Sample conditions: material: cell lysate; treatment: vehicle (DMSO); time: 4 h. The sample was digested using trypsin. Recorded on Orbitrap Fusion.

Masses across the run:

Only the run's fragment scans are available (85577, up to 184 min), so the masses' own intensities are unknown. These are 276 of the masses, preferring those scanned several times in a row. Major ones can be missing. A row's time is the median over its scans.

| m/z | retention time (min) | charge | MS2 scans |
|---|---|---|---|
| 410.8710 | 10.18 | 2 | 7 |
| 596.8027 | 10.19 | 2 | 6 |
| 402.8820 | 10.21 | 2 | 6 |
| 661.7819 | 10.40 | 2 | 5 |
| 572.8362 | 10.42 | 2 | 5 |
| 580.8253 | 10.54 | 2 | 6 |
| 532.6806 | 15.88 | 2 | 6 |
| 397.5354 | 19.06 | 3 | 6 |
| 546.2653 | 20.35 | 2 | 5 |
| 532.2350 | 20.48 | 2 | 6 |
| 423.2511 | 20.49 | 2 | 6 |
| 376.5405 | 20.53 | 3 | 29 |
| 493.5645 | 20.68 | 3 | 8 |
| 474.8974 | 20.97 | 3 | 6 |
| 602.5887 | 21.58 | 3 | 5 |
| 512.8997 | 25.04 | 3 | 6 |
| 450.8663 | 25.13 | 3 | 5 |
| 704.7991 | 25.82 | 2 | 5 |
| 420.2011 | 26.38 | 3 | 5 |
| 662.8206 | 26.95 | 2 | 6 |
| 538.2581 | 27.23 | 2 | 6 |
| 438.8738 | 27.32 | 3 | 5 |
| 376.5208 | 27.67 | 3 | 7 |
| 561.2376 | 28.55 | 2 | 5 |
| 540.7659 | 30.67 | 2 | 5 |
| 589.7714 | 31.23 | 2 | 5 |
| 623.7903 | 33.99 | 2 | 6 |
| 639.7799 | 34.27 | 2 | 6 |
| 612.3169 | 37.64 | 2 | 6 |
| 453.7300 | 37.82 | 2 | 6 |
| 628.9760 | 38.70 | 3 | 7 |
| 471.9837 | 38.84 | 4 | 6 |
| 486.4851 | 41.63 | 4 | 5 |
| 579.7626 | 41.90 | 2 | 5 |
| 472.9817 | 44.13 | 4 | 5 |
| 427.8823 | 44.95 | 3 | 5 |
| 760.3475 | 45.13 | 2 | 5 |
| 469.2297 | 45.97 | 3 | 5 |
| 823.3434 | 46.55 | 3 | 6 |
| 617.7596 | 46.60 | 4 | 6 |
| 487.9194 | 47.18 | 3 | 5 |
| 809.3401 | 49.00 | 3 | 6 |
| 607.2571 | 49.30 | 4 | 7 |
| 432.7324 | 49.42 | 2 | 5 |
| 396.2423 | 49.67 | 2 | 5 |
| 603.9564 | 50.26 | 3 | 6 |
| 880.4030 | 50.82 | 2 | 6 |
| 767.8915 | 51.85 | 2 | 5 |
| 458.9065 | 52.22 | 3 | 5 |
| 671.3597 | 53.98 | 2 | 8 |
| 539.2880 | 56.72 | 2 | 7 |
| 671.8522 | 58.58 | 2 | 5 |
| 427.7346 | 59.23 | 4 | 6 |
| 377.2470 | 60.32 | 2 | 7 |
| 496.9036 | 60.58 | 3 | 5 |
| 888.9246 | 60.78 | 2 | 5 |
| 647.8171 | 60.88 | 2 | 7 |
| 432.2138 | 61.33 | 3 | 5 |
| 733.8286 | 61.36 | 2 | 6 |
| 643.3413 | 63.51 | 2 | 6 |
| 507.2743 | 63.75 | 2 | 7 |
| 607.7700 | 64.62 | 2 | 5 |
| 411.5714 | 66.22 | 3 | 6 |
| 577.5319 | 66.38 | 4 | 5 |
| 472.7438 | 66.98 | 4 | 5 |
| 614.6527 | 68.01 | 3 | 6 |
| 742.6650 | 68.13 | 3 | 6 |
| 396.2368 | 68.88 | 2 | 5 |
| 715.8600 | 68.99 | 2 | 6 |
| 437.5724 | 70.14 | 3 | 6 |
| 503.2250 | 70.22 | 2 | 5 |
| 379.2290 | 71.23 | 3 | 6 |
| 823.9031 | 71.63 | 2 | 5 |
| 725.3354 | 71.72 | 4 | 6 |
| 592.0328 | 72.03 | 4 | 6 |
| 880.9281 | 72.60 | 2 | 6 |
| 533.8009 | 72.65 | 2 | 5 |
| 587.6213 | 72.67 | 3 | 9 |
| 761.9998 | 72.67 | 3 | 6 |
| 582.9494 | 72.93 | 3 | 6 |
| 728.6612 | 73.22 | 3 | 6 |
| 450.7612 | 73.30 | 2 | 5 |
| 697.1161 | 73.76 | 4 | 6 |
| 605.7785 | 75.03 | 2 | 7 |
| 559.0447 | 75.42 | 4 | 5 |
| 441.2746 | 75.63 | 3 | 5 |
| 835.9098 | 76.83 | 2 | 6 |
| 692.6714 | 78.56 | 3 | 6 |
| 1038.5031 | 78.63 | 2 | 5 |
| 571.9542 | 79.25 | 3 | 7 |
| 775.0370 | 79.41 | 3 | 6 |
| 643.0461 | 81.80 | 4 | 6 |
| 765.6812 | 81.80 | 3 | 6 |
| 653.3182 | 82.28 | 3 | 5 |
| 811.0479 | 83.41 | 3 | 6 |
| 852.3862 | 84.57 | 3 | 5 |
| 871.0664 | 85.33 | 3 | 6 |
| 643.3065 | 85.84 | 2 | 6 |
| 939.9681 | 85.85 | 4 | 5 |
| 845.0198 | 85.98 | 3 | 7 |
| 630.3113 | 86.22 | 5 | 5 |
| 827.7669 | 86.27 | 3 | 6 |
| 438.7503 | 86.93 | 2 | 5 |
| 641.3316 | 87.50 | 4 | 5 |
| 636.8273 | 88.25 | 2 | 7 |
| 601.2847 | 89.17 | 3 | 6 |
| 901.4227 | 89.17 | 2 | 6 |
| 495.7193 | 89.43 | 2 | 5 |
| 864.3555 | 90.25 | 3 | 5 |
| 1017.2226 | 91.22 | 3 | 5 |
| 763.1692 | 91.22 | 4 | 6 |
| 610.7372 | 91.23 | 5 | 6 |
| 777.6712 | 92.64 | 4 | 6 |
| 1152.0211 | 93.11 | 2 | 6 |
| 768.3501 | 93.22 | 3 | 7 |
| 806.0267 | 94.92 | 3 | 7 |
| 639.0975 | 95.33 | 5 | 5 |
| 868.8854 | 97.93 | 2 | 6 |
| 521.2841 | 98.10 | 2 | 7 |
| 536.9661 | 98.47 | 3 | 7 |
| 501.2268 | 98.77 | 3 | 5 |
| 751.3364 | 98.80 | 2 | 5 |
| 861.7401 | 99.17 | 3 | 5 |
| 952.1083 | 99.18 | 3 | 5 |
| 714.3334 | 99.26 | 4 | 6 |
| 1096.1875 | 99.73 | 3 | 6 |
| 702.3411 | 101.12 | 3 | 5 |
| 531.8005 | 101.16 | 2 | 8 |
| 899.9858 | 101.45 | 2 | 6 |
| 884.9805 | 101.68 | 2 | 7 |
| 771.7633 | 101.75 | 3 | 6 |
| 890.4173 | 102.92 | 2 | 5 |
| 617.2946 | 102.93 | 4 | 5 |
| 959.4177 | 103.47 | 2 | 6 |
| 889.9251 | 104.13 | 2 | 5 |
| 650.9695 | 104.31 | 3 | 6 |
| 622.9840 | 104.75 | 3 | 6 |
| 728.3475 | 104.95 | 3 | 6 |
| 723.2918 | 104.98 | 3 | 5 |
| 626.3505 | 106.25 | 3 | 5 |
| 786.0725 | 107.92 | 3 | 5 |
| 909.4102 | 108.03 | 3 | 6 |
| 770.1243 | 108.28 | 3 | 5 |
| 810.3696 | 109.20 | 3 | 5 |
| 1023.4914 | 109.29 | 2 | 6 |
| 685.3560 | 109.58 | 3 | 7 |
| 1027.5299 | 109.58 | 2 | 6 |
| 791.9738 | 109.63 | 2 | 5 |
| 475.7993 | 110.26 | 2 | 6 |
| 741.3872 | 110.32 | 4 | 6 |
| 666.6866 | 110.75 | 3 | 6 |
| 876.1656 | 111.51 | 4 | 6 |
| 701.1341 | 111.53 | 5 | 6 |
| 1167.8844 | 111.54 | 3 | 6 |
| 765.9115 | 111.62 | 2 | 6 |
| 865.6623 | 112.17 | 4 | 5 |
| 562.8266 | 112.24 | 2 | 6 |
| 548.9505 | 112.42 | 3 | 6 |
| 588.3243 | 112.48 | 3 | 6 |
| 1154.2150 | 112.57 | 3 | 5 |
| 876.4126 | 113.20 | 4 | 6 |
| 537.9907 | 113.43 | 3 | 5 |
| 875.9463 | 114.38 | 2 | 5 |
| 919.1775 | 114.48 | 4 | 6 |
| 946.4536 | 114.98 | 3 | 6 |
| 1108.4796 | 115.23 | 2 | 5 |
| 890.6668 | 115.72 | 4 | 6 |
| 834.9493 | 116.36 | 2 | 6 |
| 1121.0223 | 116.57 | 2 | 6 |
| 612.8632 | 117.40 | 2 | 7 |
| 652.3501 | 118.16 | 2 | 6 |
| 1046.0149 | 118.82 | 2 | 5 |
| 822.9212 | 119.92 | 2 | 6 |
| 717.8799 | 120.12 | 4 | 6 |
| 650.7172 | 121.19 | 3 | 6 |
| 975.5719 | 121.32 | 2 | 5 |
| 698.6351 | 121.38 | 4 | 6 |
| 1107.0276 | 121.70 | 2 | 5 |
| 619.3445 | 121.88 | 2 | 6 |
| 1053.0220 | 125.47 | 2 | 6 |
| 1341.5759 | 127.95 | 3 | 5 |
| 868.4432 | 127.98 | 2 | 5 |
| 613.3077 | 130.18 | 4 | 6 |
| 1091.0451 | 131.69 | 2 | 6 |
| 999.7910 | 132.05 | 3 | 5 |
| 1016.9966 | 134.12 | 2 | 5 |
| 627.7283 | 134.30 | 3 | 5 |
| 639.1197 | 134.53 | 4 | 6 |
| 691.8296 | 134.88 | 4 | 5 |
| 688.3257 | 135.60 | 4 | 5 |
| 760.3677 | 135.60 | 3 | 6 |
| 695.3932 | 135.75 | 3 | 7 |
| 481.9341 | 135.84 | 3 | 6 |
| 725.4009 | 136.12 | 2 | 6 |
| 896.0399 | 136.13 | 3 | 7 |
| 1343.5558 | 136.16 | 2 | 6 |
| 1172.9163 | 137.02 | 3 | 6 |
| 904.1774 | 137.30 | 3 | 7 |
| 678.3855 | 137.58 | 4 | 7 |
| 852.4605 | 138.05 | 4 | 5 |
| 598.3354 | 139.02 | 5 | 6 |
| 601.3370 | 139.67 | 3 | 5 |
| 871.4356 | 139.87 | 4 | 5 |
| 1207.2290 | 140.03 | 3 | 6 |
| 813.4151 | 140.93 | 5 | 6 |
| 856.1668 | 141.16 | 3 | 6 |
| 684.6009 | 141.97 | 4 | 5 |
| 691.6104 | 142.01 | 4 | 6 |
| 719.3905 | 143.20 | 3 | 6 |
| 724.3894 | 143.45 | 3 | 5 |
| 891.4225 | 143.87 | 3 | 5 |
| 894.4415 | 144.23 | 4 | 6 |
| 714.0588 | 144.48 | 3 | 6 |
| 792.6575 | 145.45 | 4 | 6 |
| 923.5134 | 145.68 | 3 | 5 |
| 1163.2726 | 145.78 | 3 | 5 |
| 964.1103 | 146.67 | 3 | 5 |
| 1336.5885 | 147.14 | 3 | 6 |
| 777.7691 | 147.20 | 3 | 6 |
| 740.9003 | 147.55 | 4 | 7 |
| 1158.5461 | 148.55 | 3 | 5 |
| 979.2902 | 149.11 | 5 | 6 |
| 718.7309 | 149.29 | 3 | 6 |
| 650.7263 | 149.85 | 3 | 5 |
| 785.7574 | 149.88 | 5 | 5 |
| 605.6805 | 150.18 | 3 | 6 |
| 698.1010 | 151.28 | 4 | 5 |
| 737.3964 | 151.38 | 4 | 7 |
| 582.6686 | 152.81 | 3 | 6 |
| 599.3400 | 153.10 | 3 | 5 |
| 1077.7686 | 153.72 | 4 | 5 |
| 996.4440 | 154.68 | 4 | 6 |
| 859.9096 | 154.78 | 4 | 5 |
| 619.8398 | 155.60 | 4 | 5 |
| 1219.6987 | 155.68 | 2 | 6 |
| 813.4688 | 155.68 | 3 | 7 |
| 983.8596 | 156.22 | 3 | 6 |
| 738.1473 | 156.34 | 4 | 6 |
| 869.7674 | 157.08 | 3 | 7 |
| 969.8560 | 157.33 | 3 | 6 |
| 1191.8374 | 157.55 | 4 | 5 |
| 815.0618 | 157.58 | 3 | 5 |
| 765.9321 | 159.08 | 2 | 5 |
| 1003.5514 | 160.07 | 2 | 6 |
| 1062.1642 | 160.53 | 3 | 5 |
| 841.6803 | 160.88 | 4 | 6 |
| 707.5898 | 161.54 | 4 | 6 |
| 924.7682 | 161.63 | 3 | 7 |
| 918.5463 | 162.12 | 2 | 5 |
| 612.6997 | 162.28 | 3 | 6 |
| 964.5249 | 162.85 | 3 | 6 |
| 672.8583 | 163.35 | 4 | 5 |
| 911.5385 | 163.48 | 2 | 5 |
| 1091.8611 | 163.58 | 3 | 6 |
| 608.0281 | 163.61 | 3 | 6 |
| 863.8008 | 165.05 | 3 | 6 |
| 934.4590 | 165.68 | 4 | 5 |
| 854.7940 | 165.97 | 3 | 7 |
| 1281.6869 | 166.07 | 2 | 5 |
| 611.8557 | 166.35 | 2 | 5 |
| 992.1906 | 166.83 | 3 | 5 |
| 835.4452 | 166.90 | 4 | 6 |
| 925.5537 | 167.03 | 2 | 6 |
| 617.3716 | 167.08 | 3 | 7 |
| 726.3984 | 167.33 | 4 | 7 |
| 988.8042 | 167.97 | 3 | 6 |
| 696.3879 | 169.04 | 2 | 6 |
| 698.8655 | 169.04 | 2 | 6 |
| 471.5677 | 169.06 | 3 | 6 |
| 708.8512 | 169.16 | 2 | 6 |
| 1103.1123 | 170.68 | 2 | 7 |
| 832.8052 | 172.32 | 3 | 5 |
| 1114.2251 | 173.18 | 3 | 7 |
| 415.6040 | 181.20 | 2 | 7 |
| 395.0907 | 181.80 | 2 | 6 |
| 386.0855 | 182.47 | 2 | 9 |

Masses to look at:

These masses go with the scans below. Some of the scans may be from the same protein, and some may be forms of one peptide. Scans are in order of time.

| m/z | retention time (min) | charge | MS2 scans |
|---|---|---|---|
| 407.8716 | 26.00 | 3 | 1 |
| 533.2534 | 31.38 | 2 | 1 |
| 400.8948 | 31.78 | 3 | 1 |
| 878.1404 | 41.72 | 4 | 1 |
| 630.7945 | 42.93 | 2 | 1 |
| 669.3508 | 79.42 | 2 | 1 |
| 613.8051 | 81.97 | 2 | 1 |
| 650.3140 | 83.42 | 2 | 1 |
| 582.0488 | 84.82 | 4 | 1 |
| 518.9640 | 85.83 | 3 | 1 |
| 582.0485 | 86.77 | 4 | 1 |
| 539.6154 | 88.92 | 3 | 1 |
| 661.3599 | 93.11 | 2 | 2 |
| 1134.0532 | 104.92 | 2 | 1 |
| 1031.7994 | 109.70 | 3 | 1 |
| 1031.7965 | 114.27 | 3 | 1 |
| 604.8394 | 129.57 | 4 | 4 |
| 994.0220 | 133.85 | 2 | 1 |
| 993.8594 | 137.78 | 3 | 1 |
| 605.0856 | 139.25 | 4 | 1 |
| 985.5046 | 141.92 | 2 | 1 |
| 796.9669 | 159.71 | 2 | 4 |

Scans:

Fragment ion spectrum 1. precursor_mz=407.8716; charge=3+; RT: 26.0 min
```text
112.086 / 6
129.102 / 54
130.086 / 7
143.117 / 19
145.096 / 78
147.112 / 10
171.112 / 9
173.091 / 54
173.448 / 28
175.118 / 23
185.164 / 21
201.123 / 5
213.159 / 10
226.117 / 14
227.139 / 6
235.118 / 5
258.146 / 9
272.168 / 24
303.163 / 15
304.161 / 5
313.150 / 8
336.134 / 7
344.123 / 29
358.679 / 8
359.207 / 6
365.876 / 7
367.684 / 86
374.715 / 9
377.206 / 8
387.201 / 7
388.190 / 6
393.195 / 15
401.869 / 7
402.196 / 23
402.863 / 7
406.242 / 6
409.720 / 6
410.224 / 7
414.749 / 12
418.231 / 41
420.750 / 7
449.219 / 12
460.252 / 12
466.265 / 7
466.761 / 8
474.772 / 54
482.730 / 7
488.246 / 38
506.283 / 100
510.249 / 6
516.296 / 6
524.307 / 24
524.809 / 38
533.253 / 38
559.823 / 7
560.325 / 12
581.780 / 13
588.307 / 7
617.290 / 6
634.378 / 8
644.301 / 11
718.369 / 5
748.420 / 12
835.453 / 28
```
Peak annotations:
175.118,y1
336.134,y2
449.219,y3
303.163,y4++
367.684,y5++
482.730,y7++
533.253,y8++
359.207,b3
488.246,b4
617.290,b5
387.201,b6++
358.679,y5-H2O++
460.252,a4
401.869,precursor-H2O+++
402.196,precursor-NH3+++
112.086,imm(R-NH3)
Candidate peptides:
* RTTEERLC[+58.0055]R 90%
From: FAD-dependent dehydrogenase (ABID13_002076, A0A3E2VR16, Enterocloster citroniae)
Looks chimeric with: TAVLSNKPHPR [z=3] - b2 173.091, y4 506.283, y5 634.378, y6 748.420, y7 835.453

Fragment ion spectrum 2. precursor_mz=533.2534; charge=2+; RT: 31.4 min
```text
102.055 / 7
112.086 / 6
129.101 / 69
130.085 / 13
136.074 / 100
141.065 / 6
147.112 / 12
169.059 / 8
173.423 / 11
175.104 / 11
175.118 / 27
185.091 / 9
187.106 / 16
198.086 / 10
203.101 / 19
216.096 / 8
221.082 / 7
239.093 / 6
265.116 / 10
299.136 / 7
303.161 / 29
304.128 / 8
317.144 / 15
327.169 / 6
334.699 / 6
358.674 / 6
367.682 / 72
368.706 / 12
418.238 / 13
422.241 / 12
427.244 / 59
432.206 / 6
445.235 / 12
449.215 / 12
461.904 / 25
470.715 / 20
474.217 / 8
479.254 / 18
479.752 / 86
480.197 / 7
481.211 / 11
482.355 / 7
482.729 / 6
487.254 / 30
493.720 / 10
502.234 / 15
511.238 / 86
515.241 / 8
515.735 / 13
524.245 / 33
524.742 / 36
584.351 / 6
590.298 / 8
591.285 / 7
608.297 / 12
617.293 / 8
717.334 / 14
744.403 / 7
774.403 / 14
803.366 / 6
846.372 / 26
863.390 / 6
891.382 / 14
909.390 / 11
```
Compared with scan 1, the neutral mass is about 156.10 Da lighter. Shared peaks include scan 1's y1, y3, y4++, y5++ and y7++. Shifted by that mass: that scan's b3 to 203.101 (b2 here).
Peak annotations:
175.118,y1
449.215,y3
303.161,y4++
367.682,y5++
432.206,y6++
482.729,y7++
203.101,b2
891.382,b7
717.334,y5-NH3
358.674,y5-H2O++
846.372,y6-NH3
474.217,y7-NH3++
185.091,b2-H2O
175.104,a2
863.390,a7
524.245,precursor-H2O++
524.742,precursor-NH3++
102.055,imm(E)
112.086,imm(R-NH3)
Candidate peptides:
* TTEERLC[+58.0055]R 90%
From: FAD-dependent dehydrogenase (ABID13_002076, A0A3E2VR16, Enterocloster citroniae)

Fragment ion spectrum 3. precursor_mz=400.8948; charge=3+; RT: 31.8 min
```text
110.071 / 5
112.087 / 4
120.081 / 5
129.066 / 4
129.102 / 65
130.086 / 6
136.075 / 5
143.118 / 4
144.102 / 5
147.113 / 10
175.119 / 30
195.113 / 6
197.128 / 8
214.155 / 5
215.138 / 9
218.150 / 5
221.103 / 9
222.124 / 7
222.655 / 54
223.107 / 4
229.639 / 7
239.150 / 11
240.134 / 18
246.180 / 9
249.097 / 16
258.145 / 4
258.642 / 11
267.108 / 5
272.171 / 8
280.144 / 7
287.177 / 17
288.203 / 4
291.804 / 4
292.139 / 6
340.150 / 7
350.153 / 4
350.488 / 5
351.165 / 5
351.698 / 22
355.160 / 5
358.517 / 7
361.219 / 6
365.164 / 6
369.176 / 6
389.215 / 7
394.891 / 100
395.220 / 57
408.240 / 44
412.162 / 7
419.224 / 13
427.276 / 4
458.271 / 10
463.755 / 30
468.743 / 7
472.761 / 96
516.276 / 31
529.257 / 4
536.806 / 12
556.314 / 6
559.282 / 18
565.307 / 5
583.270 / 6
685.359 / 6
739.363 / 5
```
Peak annotations:
175.119,y1
222.655,y3++
287.177,y4++
351.698,y5++
408.240,y6++
472.761,y7++
536.806,y8++
427.276,y3-NH3
556.314,y4-NH3
685.359,y5-NH3
463.755,y7-H2O++
239.150,b2-H2O
240.134,b2-NH3
120.081,b2-H2O++
369.176,b3-NH3
739.363,b6-H2O
394.891,precursor-H2O+++
395.220,precursor-NH3+++
258.145,int(KE)
112.087,imm(R-NH3)
Candidate peptides:
* QKEIEEIRR 99%
From: FAD-dependent dehydrogenase (ABID13_002076, A0A3E2VR16, Enterocloster citroniae)

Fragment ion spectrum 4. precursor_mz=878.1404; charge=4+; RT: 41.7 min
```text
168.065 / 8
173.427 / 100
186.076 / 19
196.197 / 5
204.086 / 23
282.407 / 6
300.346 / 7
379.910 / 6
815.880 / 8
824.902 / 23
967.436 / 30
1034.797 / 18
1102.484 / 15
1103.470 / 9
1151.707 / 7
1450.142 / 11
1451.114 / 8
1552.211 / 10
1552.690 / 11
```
Peak annotations: no ion series assigned
Candidate peptides: no peptide assigned

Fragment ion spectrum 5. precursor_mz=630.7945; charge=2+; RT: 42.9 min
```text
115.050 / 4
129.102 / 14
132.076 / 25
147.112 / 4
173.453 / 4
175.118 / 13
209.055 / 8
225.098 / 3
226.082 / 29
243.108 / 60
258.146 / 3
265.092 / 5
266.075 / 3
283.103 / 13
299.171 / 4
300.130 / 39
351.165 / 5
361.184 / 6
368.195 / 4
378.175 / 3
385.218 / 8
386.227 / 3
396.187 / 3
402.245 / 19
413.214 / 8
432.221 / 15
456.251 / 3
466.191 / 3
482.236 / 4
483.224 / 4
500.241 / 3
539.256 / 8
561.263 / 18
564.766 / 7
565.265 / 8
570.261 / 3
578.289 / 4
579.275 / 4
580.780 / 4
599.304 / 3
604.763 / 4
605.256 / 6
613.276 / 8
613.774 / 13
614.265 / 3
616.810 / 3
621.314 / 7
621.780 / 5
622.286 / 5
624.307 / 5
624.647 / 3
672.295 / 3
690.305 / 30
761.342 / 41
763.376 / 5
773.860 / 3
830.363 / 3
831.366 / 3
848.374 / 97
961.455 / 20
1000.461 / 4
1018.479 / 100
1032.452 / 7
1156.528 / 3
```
Peak annotations:
175.118,y1
361.184,y3
432.221,y4
561.263,y5
690.305,y6
761.342,y7
848.374,y8
961.455,y9
1018.479,y10
243.108,b2
300.130,b3
413.214,b4
500.241,b5
672.295,y6-H2O
830.363,y8-H2O
1000.461,y10-H2O
564.766,y11-H2O++
225.098,b2-H2O
226.082,b2-NH3
283.103,b3-NH3
396.187,b4-NH3
482.236,b5-H2O
483.224,b5-NH3
385.218,a4
622.286,precursor-NH3++
258.146,int(GLS)
299.171,int(QGL)
565.265,y11-H2O++ iso1
Candidate peptides:
* NQGLSAEEAGER 99%
From: Energy-coupling factor transporter ATP-binding protein EcfA2 (CLOSTASPAR_00948, C0CVE5, [Clostridium] asparagiforme)

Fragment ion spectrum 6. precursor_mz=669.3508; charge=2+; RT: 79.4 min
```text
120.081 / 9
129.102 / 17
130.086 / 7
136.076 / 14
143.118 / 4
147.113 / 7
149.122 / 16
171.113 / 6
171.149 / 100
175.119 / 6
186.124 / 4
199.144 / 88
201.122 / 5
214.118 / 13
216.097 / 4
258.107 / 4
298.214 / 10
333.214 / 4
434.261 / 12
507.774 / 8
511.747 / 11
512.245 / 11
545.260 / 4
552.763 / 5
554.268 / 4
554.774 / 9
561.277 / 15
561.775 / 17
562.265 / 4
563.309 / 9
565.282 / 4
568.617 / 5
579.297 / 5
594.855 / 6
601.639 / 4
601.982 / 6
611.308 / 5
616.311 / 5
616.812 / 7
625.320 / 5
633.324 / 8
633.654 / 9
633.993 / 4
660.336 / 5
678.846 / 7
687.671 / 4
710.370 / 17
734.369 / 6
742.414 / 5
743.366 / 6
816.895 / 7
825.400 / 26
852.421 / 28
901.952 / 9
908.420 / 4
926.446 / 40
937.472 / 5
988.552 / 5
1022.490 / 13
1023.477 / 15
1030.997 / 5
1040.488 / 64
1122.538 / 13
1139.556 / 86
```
Peak annotations:
147.113,y1
333.214,y3
434.261,y4
563.309,y5
710.370,y6
825.400,y7
926.446,y8
1040.488,y9
1139.556,y10
199.144,b2
298.214,b3
129.102,y1-H2O
130.086,y1-NH3
511.747,y9-H2O++
1122.538,y10-NH3
561.277,y10-H2O++
561.775,y10-NH3++
611.308,b6-NH3
171.149,a2
186.124,int(VN-CO)
214.118,int(VN)
216.097,int(NT)
120.081,imm(F)
512.245,y9-H2O++ iso1
Candidate peptides:
* VVVNTDFETSVK 99%
From: a variant or close relative of FAD-dependent dehydrogenase (ABID13_002076, A0A3E2VR16, Enterocloster citroniae)

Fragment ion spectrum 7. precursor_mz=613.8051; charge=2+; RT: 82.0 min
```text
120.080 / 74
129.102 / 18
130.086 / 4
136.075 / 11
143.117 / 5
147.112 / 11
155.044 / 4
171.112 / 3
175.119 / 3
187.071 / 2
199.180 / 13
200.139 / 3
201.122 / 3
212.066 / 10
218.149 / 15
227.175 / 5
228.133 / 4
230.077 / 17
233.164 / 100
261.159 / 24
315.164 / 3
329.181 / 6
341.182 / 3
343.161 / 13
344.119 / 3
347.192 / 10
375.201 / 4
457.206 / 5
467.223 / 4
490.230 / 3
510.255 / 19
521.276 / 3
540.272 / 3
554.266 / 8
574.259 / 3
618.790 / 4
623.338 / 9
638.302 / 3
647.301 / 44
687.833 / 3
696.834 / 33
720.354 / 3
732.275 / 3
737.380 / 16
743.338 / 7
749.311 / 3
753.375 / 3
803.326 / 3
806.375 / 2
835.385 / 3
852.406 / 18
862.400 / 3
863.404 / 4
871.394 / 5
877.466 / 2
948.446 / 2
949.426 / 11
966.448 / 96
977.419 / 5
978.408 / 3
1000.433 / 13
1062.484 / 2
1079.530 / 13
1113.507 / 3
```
Peak annotations:
147.112,y1
218.149,y2
347.192,y3
510.255,y4
623.338,y5
737.380,y6
852.406,y7
966.448,y8
1079.530,y9
540.272,y9++
261.159,b2
375.201,b3
490.230,b4
129.102,y1-H2O
130.086,y1-NH3
200.139,y2-H2O
201.122,y2-NH3
329.181,y3-H2O
720.354,y6-NH3
835.385,y7-NH3
948.446,y8-H2O
949.426,y8-NH3
862.400,b7-H2O
1062.484,b9-H2O
233.164,a2
228.133,int(LN)
230.077,int(ND)
343.161,int(LND)
344.119,int(NDN)
457.206,int(LNDN)
120.080,imm(F)
136.075,imm(Y)
Candidate peptides:
* FLNDNLYEAK 99%
From: FAD-dependent dehydrogenase (ABID13_002076, A0A3E2VR16, Enterocloster citroniae)

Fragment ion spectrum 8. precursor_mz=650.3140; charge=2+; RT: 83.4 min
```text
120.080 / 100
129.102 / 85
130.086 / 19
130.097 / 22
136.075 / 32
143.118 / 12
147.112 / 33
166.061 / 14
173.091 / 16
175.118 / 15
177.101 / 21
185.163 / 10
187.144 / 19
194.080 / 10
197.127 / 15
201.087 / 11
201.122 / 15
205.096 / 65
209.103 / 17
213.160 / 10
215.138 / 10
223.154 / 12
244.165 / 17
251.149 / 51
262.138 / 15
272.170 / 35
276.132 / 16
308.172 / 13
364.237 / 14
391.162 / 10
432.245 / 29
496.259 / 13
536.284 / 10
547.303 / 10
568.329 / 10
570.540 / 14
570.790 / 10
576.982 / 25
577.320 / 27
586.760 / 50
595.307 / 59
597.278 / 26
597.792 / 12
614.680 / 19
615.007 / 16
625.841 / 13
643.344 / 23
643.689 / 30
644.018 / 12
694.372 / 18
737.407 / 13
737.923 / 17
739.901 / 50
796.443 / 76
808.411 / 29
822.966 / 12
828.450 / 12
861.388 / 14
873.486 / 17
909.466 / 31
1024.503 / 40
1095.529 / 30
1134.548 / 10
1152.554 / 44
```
Peak annotations:
147.112,y1
262.138,y2
432.245,y4
595.307,y5
694.372,y6
808.411,y7
909.466,y8
1024.503,y9
1095.529,y10
1152.554,y11
205.096,b2
276.132,b3
391.162,b4
129.102,y1-H2O
130.086,y1-NH3
1134.548,y11-H2O
177.101,a2
120.080,imm(F)
136.075,imm(Y)
Candidate peptides:
* FGADTNVYGLDK 50%
* FGADTNVYGIDK 50%
From: FAD-dependent dehydrogenase (ABID13_002076, A0A3E2VR16, Enterocloster citroniae)

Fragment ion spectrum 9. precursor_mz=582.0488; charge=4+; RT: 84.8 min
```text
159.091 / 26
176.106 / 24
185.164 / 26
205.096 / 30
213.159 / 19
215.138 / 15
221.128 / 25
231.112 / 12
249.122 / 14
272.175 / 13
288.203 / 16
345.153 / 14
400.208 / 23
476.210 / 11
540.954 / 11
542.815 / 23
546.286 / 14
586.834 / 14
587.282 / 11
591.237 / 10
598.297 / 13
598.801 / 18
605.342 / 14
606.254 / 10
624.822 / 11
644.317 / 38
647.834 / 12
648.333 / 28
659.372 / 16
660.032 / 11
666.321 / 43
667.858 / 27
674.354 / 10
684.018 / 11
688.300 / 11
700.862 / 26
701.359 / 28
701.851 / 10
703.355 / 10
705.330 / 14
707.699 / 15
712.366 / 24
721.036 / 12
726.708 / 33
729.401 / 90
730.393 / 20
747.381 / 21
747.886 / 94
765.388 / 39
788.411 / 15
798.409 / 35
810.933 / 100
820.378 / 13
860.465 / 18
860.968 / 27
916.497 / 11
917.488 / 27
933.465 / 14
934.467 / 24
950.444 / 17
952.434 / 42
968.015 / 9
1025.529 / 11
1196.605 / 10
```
Peak annotations:
288.203,y2
546.286,y4
659.372,y5
788.411,y6
916.497,y7
586.834,y9++
729.401,y12++
810.933,y13++
540.954,y13+++
860.465,y14++
917.488,y15++
968.015,y16++
1025.529,y17++
684.018,y17+++
707.699,y18+++
726.708,y19+++
205.096,b2
606.254,b6
705.330,b7
688.300,b7-NH3
860.968,y14++ iso1
Candidate peptides:
* FGADTNVYGLDKQKEIEEIR 50%
* FGADTNVYGIDKQKEIEEIR 50%
From: FAD-dependent dehydrogenase (ABID13_002076, A0A3E2VR16, Enterocloster citroniae)

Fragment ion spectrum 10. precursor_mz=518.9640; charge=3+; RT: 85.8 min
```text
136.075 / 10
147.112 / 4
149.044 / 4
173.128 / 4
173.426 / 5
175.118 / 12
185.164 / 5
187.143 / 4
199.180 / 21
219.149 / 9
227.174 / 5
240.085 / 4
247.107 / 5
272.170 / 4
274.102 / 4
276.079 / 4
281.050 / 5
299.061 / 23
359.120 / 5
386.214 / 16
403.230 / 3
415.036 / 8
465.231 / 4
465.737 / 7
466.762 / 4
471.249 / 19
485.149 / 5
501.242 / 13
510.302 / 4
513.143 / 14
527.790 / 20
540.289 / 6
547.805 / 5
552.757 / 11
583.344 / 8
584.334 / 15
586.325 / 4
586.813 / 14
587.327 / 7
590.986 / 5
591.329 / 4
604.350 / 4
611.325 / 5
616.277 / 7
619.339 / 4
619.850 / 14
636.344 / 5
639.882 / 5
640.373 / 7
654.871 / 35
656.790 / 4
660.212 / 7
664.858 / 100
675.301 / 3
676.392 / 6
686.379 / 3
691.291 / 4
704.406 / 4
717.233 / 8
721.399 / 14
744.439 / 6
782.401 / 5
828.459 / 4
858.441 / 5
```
Peak annotations:
175.118,y1
858.441,y8
586.813,y11++
636.344,y12++
664.858,y13++
721.399,y14++
227.174,b2
527.790,b10++
199.180,a2
Candidate peptides:
* IIGVGTRPVC[+58.0055]AALAR 90%
From: GroES-like protein (CLOSTASPAR_01026, C0CVM3, [Clostridium] asparagiforme)

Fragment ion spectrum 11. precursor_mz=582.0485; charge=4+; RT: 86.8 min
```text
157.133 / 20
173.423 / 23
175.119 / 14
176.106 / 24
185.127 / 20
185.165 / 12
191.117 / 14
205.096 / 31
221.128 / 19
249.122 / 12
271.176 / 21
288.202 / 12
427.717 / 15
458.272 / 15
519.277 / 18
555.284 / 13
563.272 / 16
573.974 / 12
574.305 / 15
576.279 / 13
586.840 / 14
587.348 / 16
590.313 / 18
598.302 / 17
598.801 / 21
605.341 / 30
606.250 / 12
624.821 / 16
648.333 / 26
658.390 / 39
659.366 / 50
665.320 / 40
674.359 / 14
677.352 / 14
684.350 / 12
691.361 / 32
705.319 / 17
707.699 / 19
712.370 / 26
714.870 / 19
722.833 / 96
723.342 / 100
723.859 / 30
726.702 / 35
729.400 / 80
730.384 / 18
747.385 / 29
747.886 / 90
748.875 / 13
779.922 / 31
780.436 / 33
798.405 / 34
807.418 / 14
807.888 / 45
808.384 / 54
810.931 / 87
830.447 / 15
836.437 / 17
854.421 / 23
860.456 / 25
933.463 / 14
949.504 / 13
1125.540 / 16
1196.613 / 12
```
Peak annotations:
175.119,y1
288.202,y2
659.366,y5
586.840,y9++
729.400,y12++
810.931,y13++
860.456,y14++
573.974,y14+++
707.699,y18+++
726.702,y19+++
205.096,b2
606.250,b6
705.319,b7
271.176,y2-NH3
574.305,y14+++ iso1
Candidate peptides:
* FGADTNVYGLDKQKEIEEIR 45%
* FGADTNVYGIDKQKEIEEIR 45%
From: FAD-dependent dehydrogenase (ABID13_002076, A0A3E2VR16, Enterocloster citroniae)

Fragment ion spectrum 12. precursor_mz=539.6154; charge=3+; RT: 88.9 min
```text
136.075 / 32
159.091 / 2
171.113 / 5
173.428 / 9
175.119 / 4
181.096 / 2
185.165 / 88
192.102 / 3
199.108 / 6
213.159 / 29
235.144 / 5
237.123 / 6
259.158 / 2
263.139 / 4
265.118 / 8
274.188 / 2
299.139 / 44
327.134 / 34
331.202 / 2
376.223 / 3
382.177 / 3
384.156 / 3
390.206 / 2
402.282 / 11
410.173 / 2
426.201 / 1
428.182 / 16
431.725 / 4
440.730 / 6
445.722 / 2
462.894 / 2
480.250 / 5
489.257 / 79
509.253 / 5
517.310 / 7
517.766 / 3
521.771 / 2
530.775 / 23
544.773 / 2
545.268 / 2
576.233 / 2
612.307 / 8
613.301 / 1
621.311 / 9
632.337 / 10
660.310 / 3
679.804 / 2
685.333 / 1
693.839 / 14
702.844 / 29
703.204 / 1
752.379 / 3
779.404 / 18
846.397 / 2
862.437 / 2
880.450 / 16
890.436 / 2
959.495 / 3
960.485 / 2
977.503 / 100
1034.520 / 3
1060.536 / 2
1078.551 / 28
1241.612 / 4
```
Peak annotations:
175.119,y1
274.188,y2
402.282,y3
517.310,y4
259.158,y4++
632.337,y5
779.404,y6
390.206,y6++
880.450,y7
440.730,y7++
977.503,y8
489.257,y8++
1078.551,y9
1241.612,y10
621.311,y10++
702.844,y11++
752.379,y12++
213.159,b2
376.223,b3
862.437,y7-H2O
431.725,y7-H2O++
959.495,y8-H2O
960.485,y8-NH3
480.250,y8-H2O++
1060.536,y9-H2O
530.775,y9-H2O++
612.307,y10-H2O++
693.839,y11-H2O++
185.165,a2
171.113,int(TP-CO)
181.096,int(TP-H2O)
199.108,int(TP)
235.144,int(VY-CO)
237.123,int(YT-CO)
263.139,int(VY)
265.118,int(YT)
299.139,int(YY-CO)
327.134,int(YY)
410.173,int(YYT-H2O)
426.201,int(VYY)
428.182,int(YYT)
576.233,int(PTFDD)
136.075,imm(Y)
Candidate peptides:
* LVYYTPTFDDKVR 99%
From: FAD-dependent dehydrogenase (ABID13_002076, A0A3E2VR16, Enterocloster citroniae)

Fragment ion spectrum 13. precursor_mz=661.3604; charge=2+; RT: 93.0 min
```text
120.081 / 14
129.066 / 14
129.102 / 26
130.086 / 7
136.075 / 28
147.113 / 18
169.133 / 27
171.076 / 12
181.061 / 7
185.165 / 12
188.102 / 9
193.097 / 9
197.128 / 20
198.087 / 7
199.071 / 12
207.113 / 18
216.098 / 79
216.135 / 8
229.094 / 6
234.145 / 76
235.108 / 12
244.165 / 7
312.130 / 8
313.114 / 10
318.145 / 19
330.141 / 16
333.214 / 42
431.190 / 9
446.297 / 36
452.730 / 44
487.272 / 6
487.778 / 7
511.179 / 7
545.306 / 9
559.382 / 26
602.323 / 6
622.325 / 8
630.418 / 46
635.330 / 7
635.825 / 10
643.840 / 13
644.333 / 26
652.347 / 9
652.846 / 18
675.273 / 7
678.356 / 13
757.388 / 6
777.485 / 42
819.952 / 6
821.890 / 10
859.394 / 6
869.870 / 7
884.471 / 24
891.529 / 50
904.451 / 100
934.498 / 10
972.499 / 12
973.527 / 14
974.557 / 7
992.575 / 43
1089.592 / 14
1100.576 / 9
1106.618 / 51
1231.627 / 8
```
Peak annotations:
147.113,y1
234.145,y2
333.214,y3
446.297,y4
559.382,y5
630.418,y6
777.485,y7
891.529,y8
992.575,y9
1106.618,y10
216.098,b2
330.141,b3
431.190,b4
129.102,y1-H2O
130.086,y1-NH3
216.135,y2-H2O
1089.592,y10-NH3
545.306,y10-NH3++
602.323,y11-NH3++
198.087,b2-H2O
199.071,b2-NH3
312.130,b3-H2O
313.114,b3-NH3
675.273,b6-NH3
859.394,b8-NH3
188.102,a2
652.846,precursor-NH3++
229.094,int(NN)
120.081,imm(F)
Candidate peptides:
* TNNTNFALLVSK 99%
From: FAD-dependent dehydrogenase (ABID13_002076, A0A3E2VR16, Enterocloster citroniae)

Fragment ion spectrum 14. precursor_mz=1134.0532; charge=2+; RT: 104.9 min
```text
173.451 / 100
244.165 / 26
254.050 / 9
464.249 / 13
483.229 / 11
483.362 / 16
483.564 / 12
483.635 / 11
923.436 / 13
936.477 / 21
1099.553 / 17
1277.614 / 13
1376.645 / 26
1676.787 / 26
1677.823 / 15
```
Peak annotations:
244.165,y2
464.249,y4
936.477,y10
1376.645,y13
1676.787,y16
Candidate peptides:
* YGIGTVSNVNYYGGTGSIGYPK 90%
From: GroES-like protein (CLOSTASPAR_01026, C0CVM3, [Clostridium] asparagiforme)

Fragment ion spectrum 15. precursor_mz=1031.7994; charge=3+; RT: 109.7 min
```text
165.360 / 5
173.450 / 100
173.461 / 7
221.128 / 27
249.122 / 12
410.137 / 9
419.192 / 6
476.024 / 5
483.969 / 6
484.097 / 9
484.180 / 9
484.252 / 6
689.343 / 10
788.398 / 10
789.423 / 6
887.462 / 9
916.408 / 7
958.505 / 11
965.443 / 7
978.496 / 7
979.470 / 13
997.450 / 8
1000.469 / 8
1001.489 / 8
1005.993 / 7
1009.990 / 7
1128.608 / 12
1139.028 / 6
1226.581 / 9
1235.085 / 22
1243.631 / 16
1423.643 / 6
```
Peak annotations:
689.343,y6
788.398,y7
887.462,y8
958.505,y9
1128.608,y11
1243.631,y12
1000.469,y18++
1235.085,y23++
249.122,b2
410.137,b3
1226.581,y23-NH3++
221.128,a2
Candidate peptides:
* TFC[+58.0055]TNPSGEVATEYYEN[+0.9840]GLAVVNGHAYK 90%
From: FAD-dependent dehydrogenase (ABID13_002076, A0A3E2VR16, Enterocloster citroniae)

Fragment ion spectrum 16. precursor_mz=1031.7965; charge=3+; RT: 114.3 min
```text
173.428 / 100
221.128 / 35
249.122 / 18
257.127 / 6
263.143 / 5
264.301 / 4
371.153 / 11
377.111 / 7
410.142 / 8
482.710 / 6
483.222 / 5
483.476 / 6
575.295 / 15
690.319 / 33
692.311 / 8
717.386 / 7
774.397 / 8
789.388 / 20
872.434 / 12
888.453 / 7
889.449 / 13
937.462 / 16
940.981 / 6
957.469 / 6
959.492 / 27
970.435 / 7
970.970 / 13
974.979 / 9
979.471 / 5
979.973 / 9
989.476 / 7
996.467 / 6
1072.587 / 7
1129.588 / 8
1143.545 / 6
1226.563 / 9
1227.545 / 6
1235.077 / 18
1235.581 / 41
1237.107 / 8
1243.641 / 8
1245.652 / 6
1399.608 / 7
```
The same precursor as scan 15, but 5 min later. A modification may sit on another residue here, which would move the fragments between the two sites. The peaks in common include that scan's b2, b3, y12 and y23++.
Peak annotations:
575.295,y5
690.319,y6
789.388,y7
888.453,y8
959.492,y9
1072.587,y10
1129.588,y11
1243.641,y12
1235.077,y23++
249.122,b2
410.142,b3
1226.563,y23-NH3++
221.128,a2
371.153,int(PSGE)
377.111,int(C[+58.0055]TN)
1235.581,y23++ iso1
Candidate peptides:
* TFC[+58.0055]TNPSGEVATEYYENGLAVVN[+0.9840]GHAYK 90%
From: FAD-dependent dehydrogenase (ABID13_002076, A0A3E2VR16, Enterocloster citroniae)

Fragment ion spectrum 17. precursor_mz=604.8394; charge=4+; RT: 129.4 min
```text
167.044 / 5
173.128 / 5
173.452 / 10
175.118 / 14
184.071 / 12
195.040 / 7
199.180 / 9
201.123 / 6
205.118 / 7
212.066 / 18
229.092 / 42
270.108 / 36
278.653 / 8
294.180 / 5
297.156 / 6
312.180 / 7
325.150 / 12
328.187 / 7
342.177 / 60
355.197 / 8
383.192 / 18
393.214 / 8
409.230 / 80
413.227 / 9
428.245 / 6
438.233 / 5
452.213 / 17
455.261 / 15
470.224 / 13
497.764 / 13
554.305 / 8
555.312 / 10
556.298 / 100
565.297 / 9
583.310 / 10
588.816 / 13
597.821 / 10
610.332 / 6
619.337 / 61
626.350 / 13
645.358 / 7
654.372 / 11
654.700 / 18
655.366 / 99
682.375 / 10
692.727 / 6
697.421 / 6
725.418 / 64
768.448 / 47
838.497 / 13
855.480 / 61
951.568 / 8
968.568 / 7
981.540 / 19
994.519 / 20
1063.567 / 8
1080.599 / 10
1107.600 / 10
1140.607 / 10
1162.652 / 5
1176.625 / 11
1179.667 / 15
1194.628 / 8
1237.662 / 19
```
Peak annotations:
175.118,y1
312.180,y2
409.230,y3
205.118,y3++
556.298,y4
278.653,y4++
655.366,y5
328.187,y5++
768.448,y6
855.480,y7
428.245,y7++
968.568,y8
1140.607,y10
1237.662,y11
619.337,y11++
413.227,y11+++
981.540,y18++
654.700,y18+++
229.092,b2
342.177,b3
455.261,b4
1080.599,b10
1179.667,b11
610.332,y11-H2O++
212.066,b2-NH3
325.150,b3-NH3
438.233,b4-NH3
1063.567,b10-NH3
1162.652,b11-NH3
173.128,int(LS-CO)
201.123,int(LS)
270.108,int(PGD)
383.192,int(DAVP)
470.224,int(PGDLS)
555.312,int(PTLKD)
583.310,int(PGDLSL)
626.350,int(PTLKDA)
Candidate peptides:
* NNLIPTLKDAVPGDLSLVFPHR 99%
From: FAD-dependent dehydrogenase (ABID13_002076, A0A3E2VR16, Enterocloster citroniae)

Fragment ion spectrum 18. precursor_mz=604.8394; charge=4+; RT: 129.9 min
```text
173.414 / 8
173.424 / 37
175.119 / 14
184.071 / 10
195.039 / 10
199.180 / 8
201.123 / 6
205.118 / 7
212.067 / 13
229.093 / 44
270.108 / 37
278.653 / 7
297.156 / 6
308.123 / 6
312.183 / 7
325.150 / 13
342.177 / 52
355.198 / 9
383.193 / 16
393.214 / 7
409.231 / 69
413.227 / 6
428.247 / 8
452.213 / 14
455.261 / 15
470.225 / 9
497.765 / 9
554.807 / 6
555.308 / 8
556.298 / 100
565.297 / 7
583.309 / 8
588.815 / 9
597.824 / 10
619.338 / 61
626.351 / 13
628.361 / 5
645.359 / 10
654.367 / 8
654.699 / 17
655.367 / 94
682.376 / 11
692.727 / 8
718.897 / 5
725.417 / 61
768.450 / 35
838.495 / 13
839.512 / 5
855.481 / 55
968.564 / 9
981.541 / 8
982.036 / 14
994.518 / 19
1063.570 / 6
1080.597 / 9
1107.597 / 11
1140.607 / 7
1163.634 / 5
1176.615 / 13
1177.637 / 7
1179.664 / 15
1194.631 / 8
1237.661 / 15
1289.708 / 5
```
Same precursor as scan 17. Recurring here: that scan's y7++, y8, y10, y11, y11++, y11+++, y18++ and y18+++.
Peak annotations:
175.119,y1
409.231,y3
205.118,y3++
556.298,y4
278.653,y4++
655.367,y5
768.450,y6
855.481,y7
428.247,y7++
968.564,y8
1140.607,y10
1237.661,y11
619.338,y11++
413.227,y11+++
981.541,y18++
654.699,y18+++
229.093,b2
342.177,b3
455.261,b4
1080.597,b10
1179.664,b11
212.067,b2-NH3
325.150,b3-NH3
1063.570,b10-NH3
201.123,int(LS)
270.108,int(PGD)
383.193,int(DAVP)
470.225,int(PGDLS)
583.309,int(PGDLSL)
626.351,int(PTLKDA)
982.036,y18++ iso1
Candidate peptides:
* NNLIPTLKDAVPGDLSLVFPHR 99%
From: FAD-dependent dehydrogenase (ABID13_002076, A0A3E2VR16, Enterocloster citroniae)

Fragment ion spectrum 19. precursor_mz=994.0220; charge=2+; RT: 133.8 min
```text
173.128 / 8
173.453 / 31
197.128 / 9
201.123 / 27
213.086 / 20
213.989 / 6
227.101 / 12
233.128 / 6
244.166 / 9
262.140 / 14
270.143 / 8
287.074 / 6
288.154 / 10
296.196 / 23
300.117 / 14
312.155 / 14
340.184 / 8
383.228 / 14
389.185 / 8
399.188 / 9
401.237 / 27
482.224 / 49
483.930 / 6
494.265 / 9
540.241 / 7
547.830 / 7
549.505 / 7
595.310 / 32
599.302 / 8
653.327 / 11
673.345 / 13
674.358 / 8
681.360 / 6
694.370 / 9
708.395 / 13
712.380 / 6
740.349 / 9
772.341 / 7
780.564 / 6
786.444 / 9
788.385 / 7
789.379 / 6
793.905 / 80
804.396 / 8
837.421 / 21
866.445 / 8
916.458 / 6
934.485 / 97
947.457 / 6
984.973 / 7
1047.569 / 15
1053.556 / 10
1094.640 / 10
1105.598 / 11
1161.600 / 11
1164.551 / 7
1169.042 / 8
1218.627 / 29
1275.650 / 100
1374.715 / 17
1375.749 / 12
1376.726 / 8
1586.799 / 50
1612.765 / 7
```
Peak annotations:
262.140,y2
482.224,y4
595.310,y5
708.395,y6
837.421,y7
934.485,y8
1047.569,y9
1161.600,y10
1218.627,y11
1275.650,y12
1374.715,y13
1586.799,y15
793.905,y15++
201.123,b2
401.237,b4
712.380,b7
1053.556,b11
296.196,b3-H2O
383.228,b4-H2O
694.370,b7-H2O
173.128,a2
213.086,int(PD)
227.101,int(PE)
270.143,int(SLS-H2O)
288.154,int(SLS)
300.117,int(SPD)
312.155,int(PDV)
340.184,int(LPE)
399.188,int(SPDV)
540.241,int(PDVGGN)
Candidate peptides:
* LSLSPDVGGNLPEILGYDK 99%
From: FAD-dependent dehydrogenase (ABID13_002076, A0A3E2VR16, Enterocloster citroniae)

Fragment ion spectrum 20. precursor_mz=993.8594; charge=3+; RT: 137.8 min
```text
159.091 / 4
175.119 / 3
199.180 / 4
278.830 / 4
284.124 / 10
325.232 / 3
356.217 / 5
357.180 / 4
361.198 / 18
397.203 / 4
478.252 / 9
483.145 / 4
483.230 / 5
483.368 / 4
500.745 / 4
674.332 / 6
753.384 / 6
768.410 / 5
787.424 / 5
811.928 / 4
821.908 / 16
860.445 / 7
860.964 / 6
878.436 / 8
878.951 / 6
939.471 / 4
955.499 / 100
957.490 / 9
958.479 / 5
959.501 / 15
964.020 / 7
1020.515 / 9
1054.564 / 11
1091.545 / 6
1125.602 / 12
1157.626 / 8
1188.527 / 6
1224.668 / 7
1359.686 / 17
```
Peak annotations:
175.119,y1
361.198,y2
674.332,y5
955.499,y8
478.252,y8++
1054.564,y9
1224.668,y11
356.217,b3
1359.686,b12
821.908,b15++
199.180,a2
284.124,int(PGE)
159.091,imm(W)
Candidate peptides:
* ILEVGDQVRDFSPGEIVAVPAITPDWR 90%
From: GroES-like protein (CLOSTASPAR_01026, C0CVM3, [Clostridium] asparagiforme)

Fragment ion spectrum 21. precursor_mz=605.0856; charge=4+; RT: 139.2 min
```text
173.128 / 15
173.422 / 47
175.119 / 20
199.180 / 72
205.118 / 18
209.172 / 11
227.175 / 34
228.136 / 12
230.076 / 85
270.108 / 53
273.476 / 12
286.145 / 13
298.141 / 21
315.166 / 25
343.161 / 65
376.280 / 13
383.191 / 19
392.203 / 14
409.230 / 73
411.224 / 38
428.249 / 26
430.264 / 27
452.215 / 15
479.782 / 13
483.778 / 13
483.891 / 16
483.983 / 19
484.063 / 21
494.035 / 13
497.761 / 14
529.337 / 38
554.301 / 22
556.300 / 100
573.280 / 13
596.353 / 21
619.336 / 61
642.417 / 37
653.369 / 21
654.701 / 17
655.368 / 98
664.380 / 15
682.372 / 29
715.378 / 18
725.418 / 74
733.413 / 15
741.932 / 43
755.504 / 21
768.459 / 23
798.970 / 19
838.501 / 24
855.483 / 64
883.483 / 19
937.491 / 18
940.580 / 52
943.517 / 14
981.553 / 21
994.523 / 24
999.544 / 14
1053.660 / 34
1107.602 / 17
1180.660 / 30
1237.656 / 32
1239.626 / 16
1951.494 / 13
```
Compared with scan 17, the neutral mass is about 0.98 Da heavier. Recurring here: scan 17's y5, y6, y7, y7++, y11, y11++, y18++ and y18+++. Shifted by that mass: that scan's b2 to 230.076, b3 to 343.161, b11 to 1180.660.
Peak annotations:
175.119,y1
409.230,y3
205.118,y3++
556.300,y4
655.368,y5
768.459,y6
855.483,y7
428.249,y7++
1237.656,y11
619.336,y11++
981.553,y18++
654.701,y18+++
230.076,b2
343.161,b3
1180.660,b11
392.203,y3-NH3
315.166,a3
199.180,int(LI-CO)
227.175,int(LI)
228.136,int(NL)
270.108,int(PGD)
383.191,int(DAVP)
Candidate peptides:
* N(deam)NLIPTLKDAVPGDLSLVFPHR 55%
* NN(deam)LIPTLKDAVPGDLSLVFPHR 30%
From: FAD-dependent dehydrogenase (ABID13_002076, A0A3E2VR16, Enterocloster citroniae)

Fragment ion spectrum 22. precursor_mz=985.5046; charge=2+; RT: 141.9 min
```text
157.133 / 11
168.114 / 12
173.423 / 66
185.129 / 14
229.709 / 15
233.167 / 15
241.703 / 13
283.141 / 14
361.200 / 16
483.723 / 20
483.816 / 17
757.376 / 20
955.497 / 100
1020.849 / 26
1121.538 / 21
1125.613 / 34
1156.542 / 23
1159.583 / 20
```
Peak annotations:
361.200,y2
955.497,y8
1125.613,y10
Candidate peptides:
* DFSPGEIVAVPAITPDWR 60%
From: GroES-like protein (CLOSTASPAR_01026, C0CVM3, [Clostridium] asparagiforme), if the peptide is right

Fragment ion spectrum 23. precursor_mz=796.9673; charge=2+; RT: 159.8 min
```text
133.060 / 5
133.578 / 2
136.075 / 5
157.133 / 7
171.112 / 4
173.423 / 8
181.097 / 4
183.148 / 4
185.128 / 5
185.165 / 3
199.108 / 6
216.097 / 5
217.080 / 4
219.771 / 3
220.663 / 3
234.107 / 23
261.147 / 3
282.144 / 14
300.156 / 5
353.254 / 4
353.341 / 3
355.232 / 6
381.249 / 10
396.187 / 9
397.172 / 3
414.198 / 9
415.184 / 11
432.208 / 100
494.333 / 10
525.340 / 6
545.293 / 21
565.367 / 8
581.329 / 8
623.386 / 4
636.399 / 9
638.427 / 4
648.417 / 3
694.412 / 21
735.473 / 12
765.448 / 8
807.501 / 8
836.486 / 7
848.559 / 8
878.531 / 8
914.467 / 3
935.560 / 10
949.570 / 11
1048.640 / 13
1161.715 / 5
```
Peak annotations: no ion series assigned
Candidate peptides: unknown

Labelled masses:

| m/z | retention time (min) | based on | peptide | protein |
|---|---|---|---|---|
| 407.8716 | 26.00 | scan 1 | RTTEERLC[+58.0055]R | FAD-dependent dehydrogenase (A0A3E2VR16) |
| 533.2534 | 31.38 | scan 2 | TTEERLC[+58.0055]R | FAD-dependent dehydrogenase (A0A3E2VR16) |
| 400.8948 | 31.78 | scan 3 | QKEIEEIRR | FAD-dependent dehydrogenase (A0A3E2VR16) |
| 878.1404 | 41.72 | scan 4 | unknown | - |
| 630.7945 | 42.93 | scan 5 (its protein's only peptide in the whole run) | NQGLSAEEAGER | Energy-coupling factor transporter ATP-binding protein EcfA2 (C0CVE5) (rests on one peptide) |
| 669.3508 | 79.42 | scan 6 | VVVNTDFETSVK | a variant or close relative of FAD-dependent dehydrogenase (A0A3E2VR16) |
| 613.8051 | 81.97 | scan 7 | FLNDNLYEAK | FAD-dependent dehydrogenase (A0A3E2VR16) |
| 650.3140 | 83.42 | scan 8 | FGADTNVYGLDK (I or L uncertain) | FAD-dependent dehydrogenase (A0A3E2VR16) |
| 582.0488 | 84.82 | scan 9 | FGADTNVYGLDKQKEIEEIR (I or L uncertain) | FAD-dependent dehydrogenase (A0A3E2VR16) |
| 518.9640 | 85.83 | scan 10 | IIGVGTRPVC[+58.0055]AALAR | GroES-like protein (C0CVM3) |
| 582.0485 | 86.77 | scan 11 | FGADTNVYGLDKQKEIEEIR (I or L uncertain) | FAD-dependent dehydrogenase (A0A3E2VR16) |
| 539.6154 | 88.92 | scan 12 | LVYYTPTFDDKVR | FAD-dependent dehydrogenase (A0A3E2VR16) |
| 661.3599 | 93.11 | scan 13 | TNNTNFALLVSK | FAD-dependent dehydrogenase (A0A3E2VR16) |
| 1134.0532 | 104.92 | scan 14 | YGIGTVSNVNYYGGTGSIGYPK | GroES-like protein (C0CVM3) |
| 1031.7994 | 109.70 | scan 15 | TFC[+58.0055]TNPSGEVATEYYEN[+0.9840]GLAVVNGHAYK | FAD-dependent dehydrogenase (A0A3E2VR16) |
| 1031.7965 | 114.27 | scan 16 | TFC[+58.0055]TNPSGEVATEYYENGLAVVN[+0.9840]GHAYK | FAD-dependent dehydrogenase (A0A3E2VR16) |
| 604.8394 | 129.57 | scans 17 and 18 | NNLIPTLKDAVPGDLSLVFPHR | FAD-dependent dehydrogenase (A0A3E2VR16) |
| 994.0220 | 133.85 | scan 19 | LSLSPDVGGNLPEILGYDK | FAD-dependent dehydrogenase (A0A3E2VR16) |
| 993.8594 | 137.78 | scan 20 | ILEVGDQVRDFSPGEIVAVPAITPDWR | GroES-like protein (C0CVM3) |
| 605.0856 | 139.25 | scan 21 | N(deam)NLIPTLKDAVPGDLSLVFPHR (site uncertain) | FAD-dependent dehydrogenase (A0A3E2VR16) |
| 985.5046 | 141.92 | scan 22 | DFSPGEIVAVPAITPDWR (uncertain) | GroES-like protein (C0CVM3), if the peptide is right |
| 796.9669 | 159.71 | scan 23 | unknown | - |

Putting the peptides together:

- Scans 1, 2, 3, 6, 7, 8, 9, 11, 12, 13, 15, 16, 17, 18, 19 and 21: 12 peptides of FAD-dependent dehydrogenase (ABID13_002076, A0A3E2VR16, Enterocloster citroniae) or of its close relatives.
- Scans 10, 14 and 20: 3 peptides of GroES-like protein (CLOSTASPAR_01026, C0CVM3, [Clostridium] asparagiforme). These scans cover residues 65-91, 194-208 and 258-279 of its 353 residues. Scan 22 may belong here too.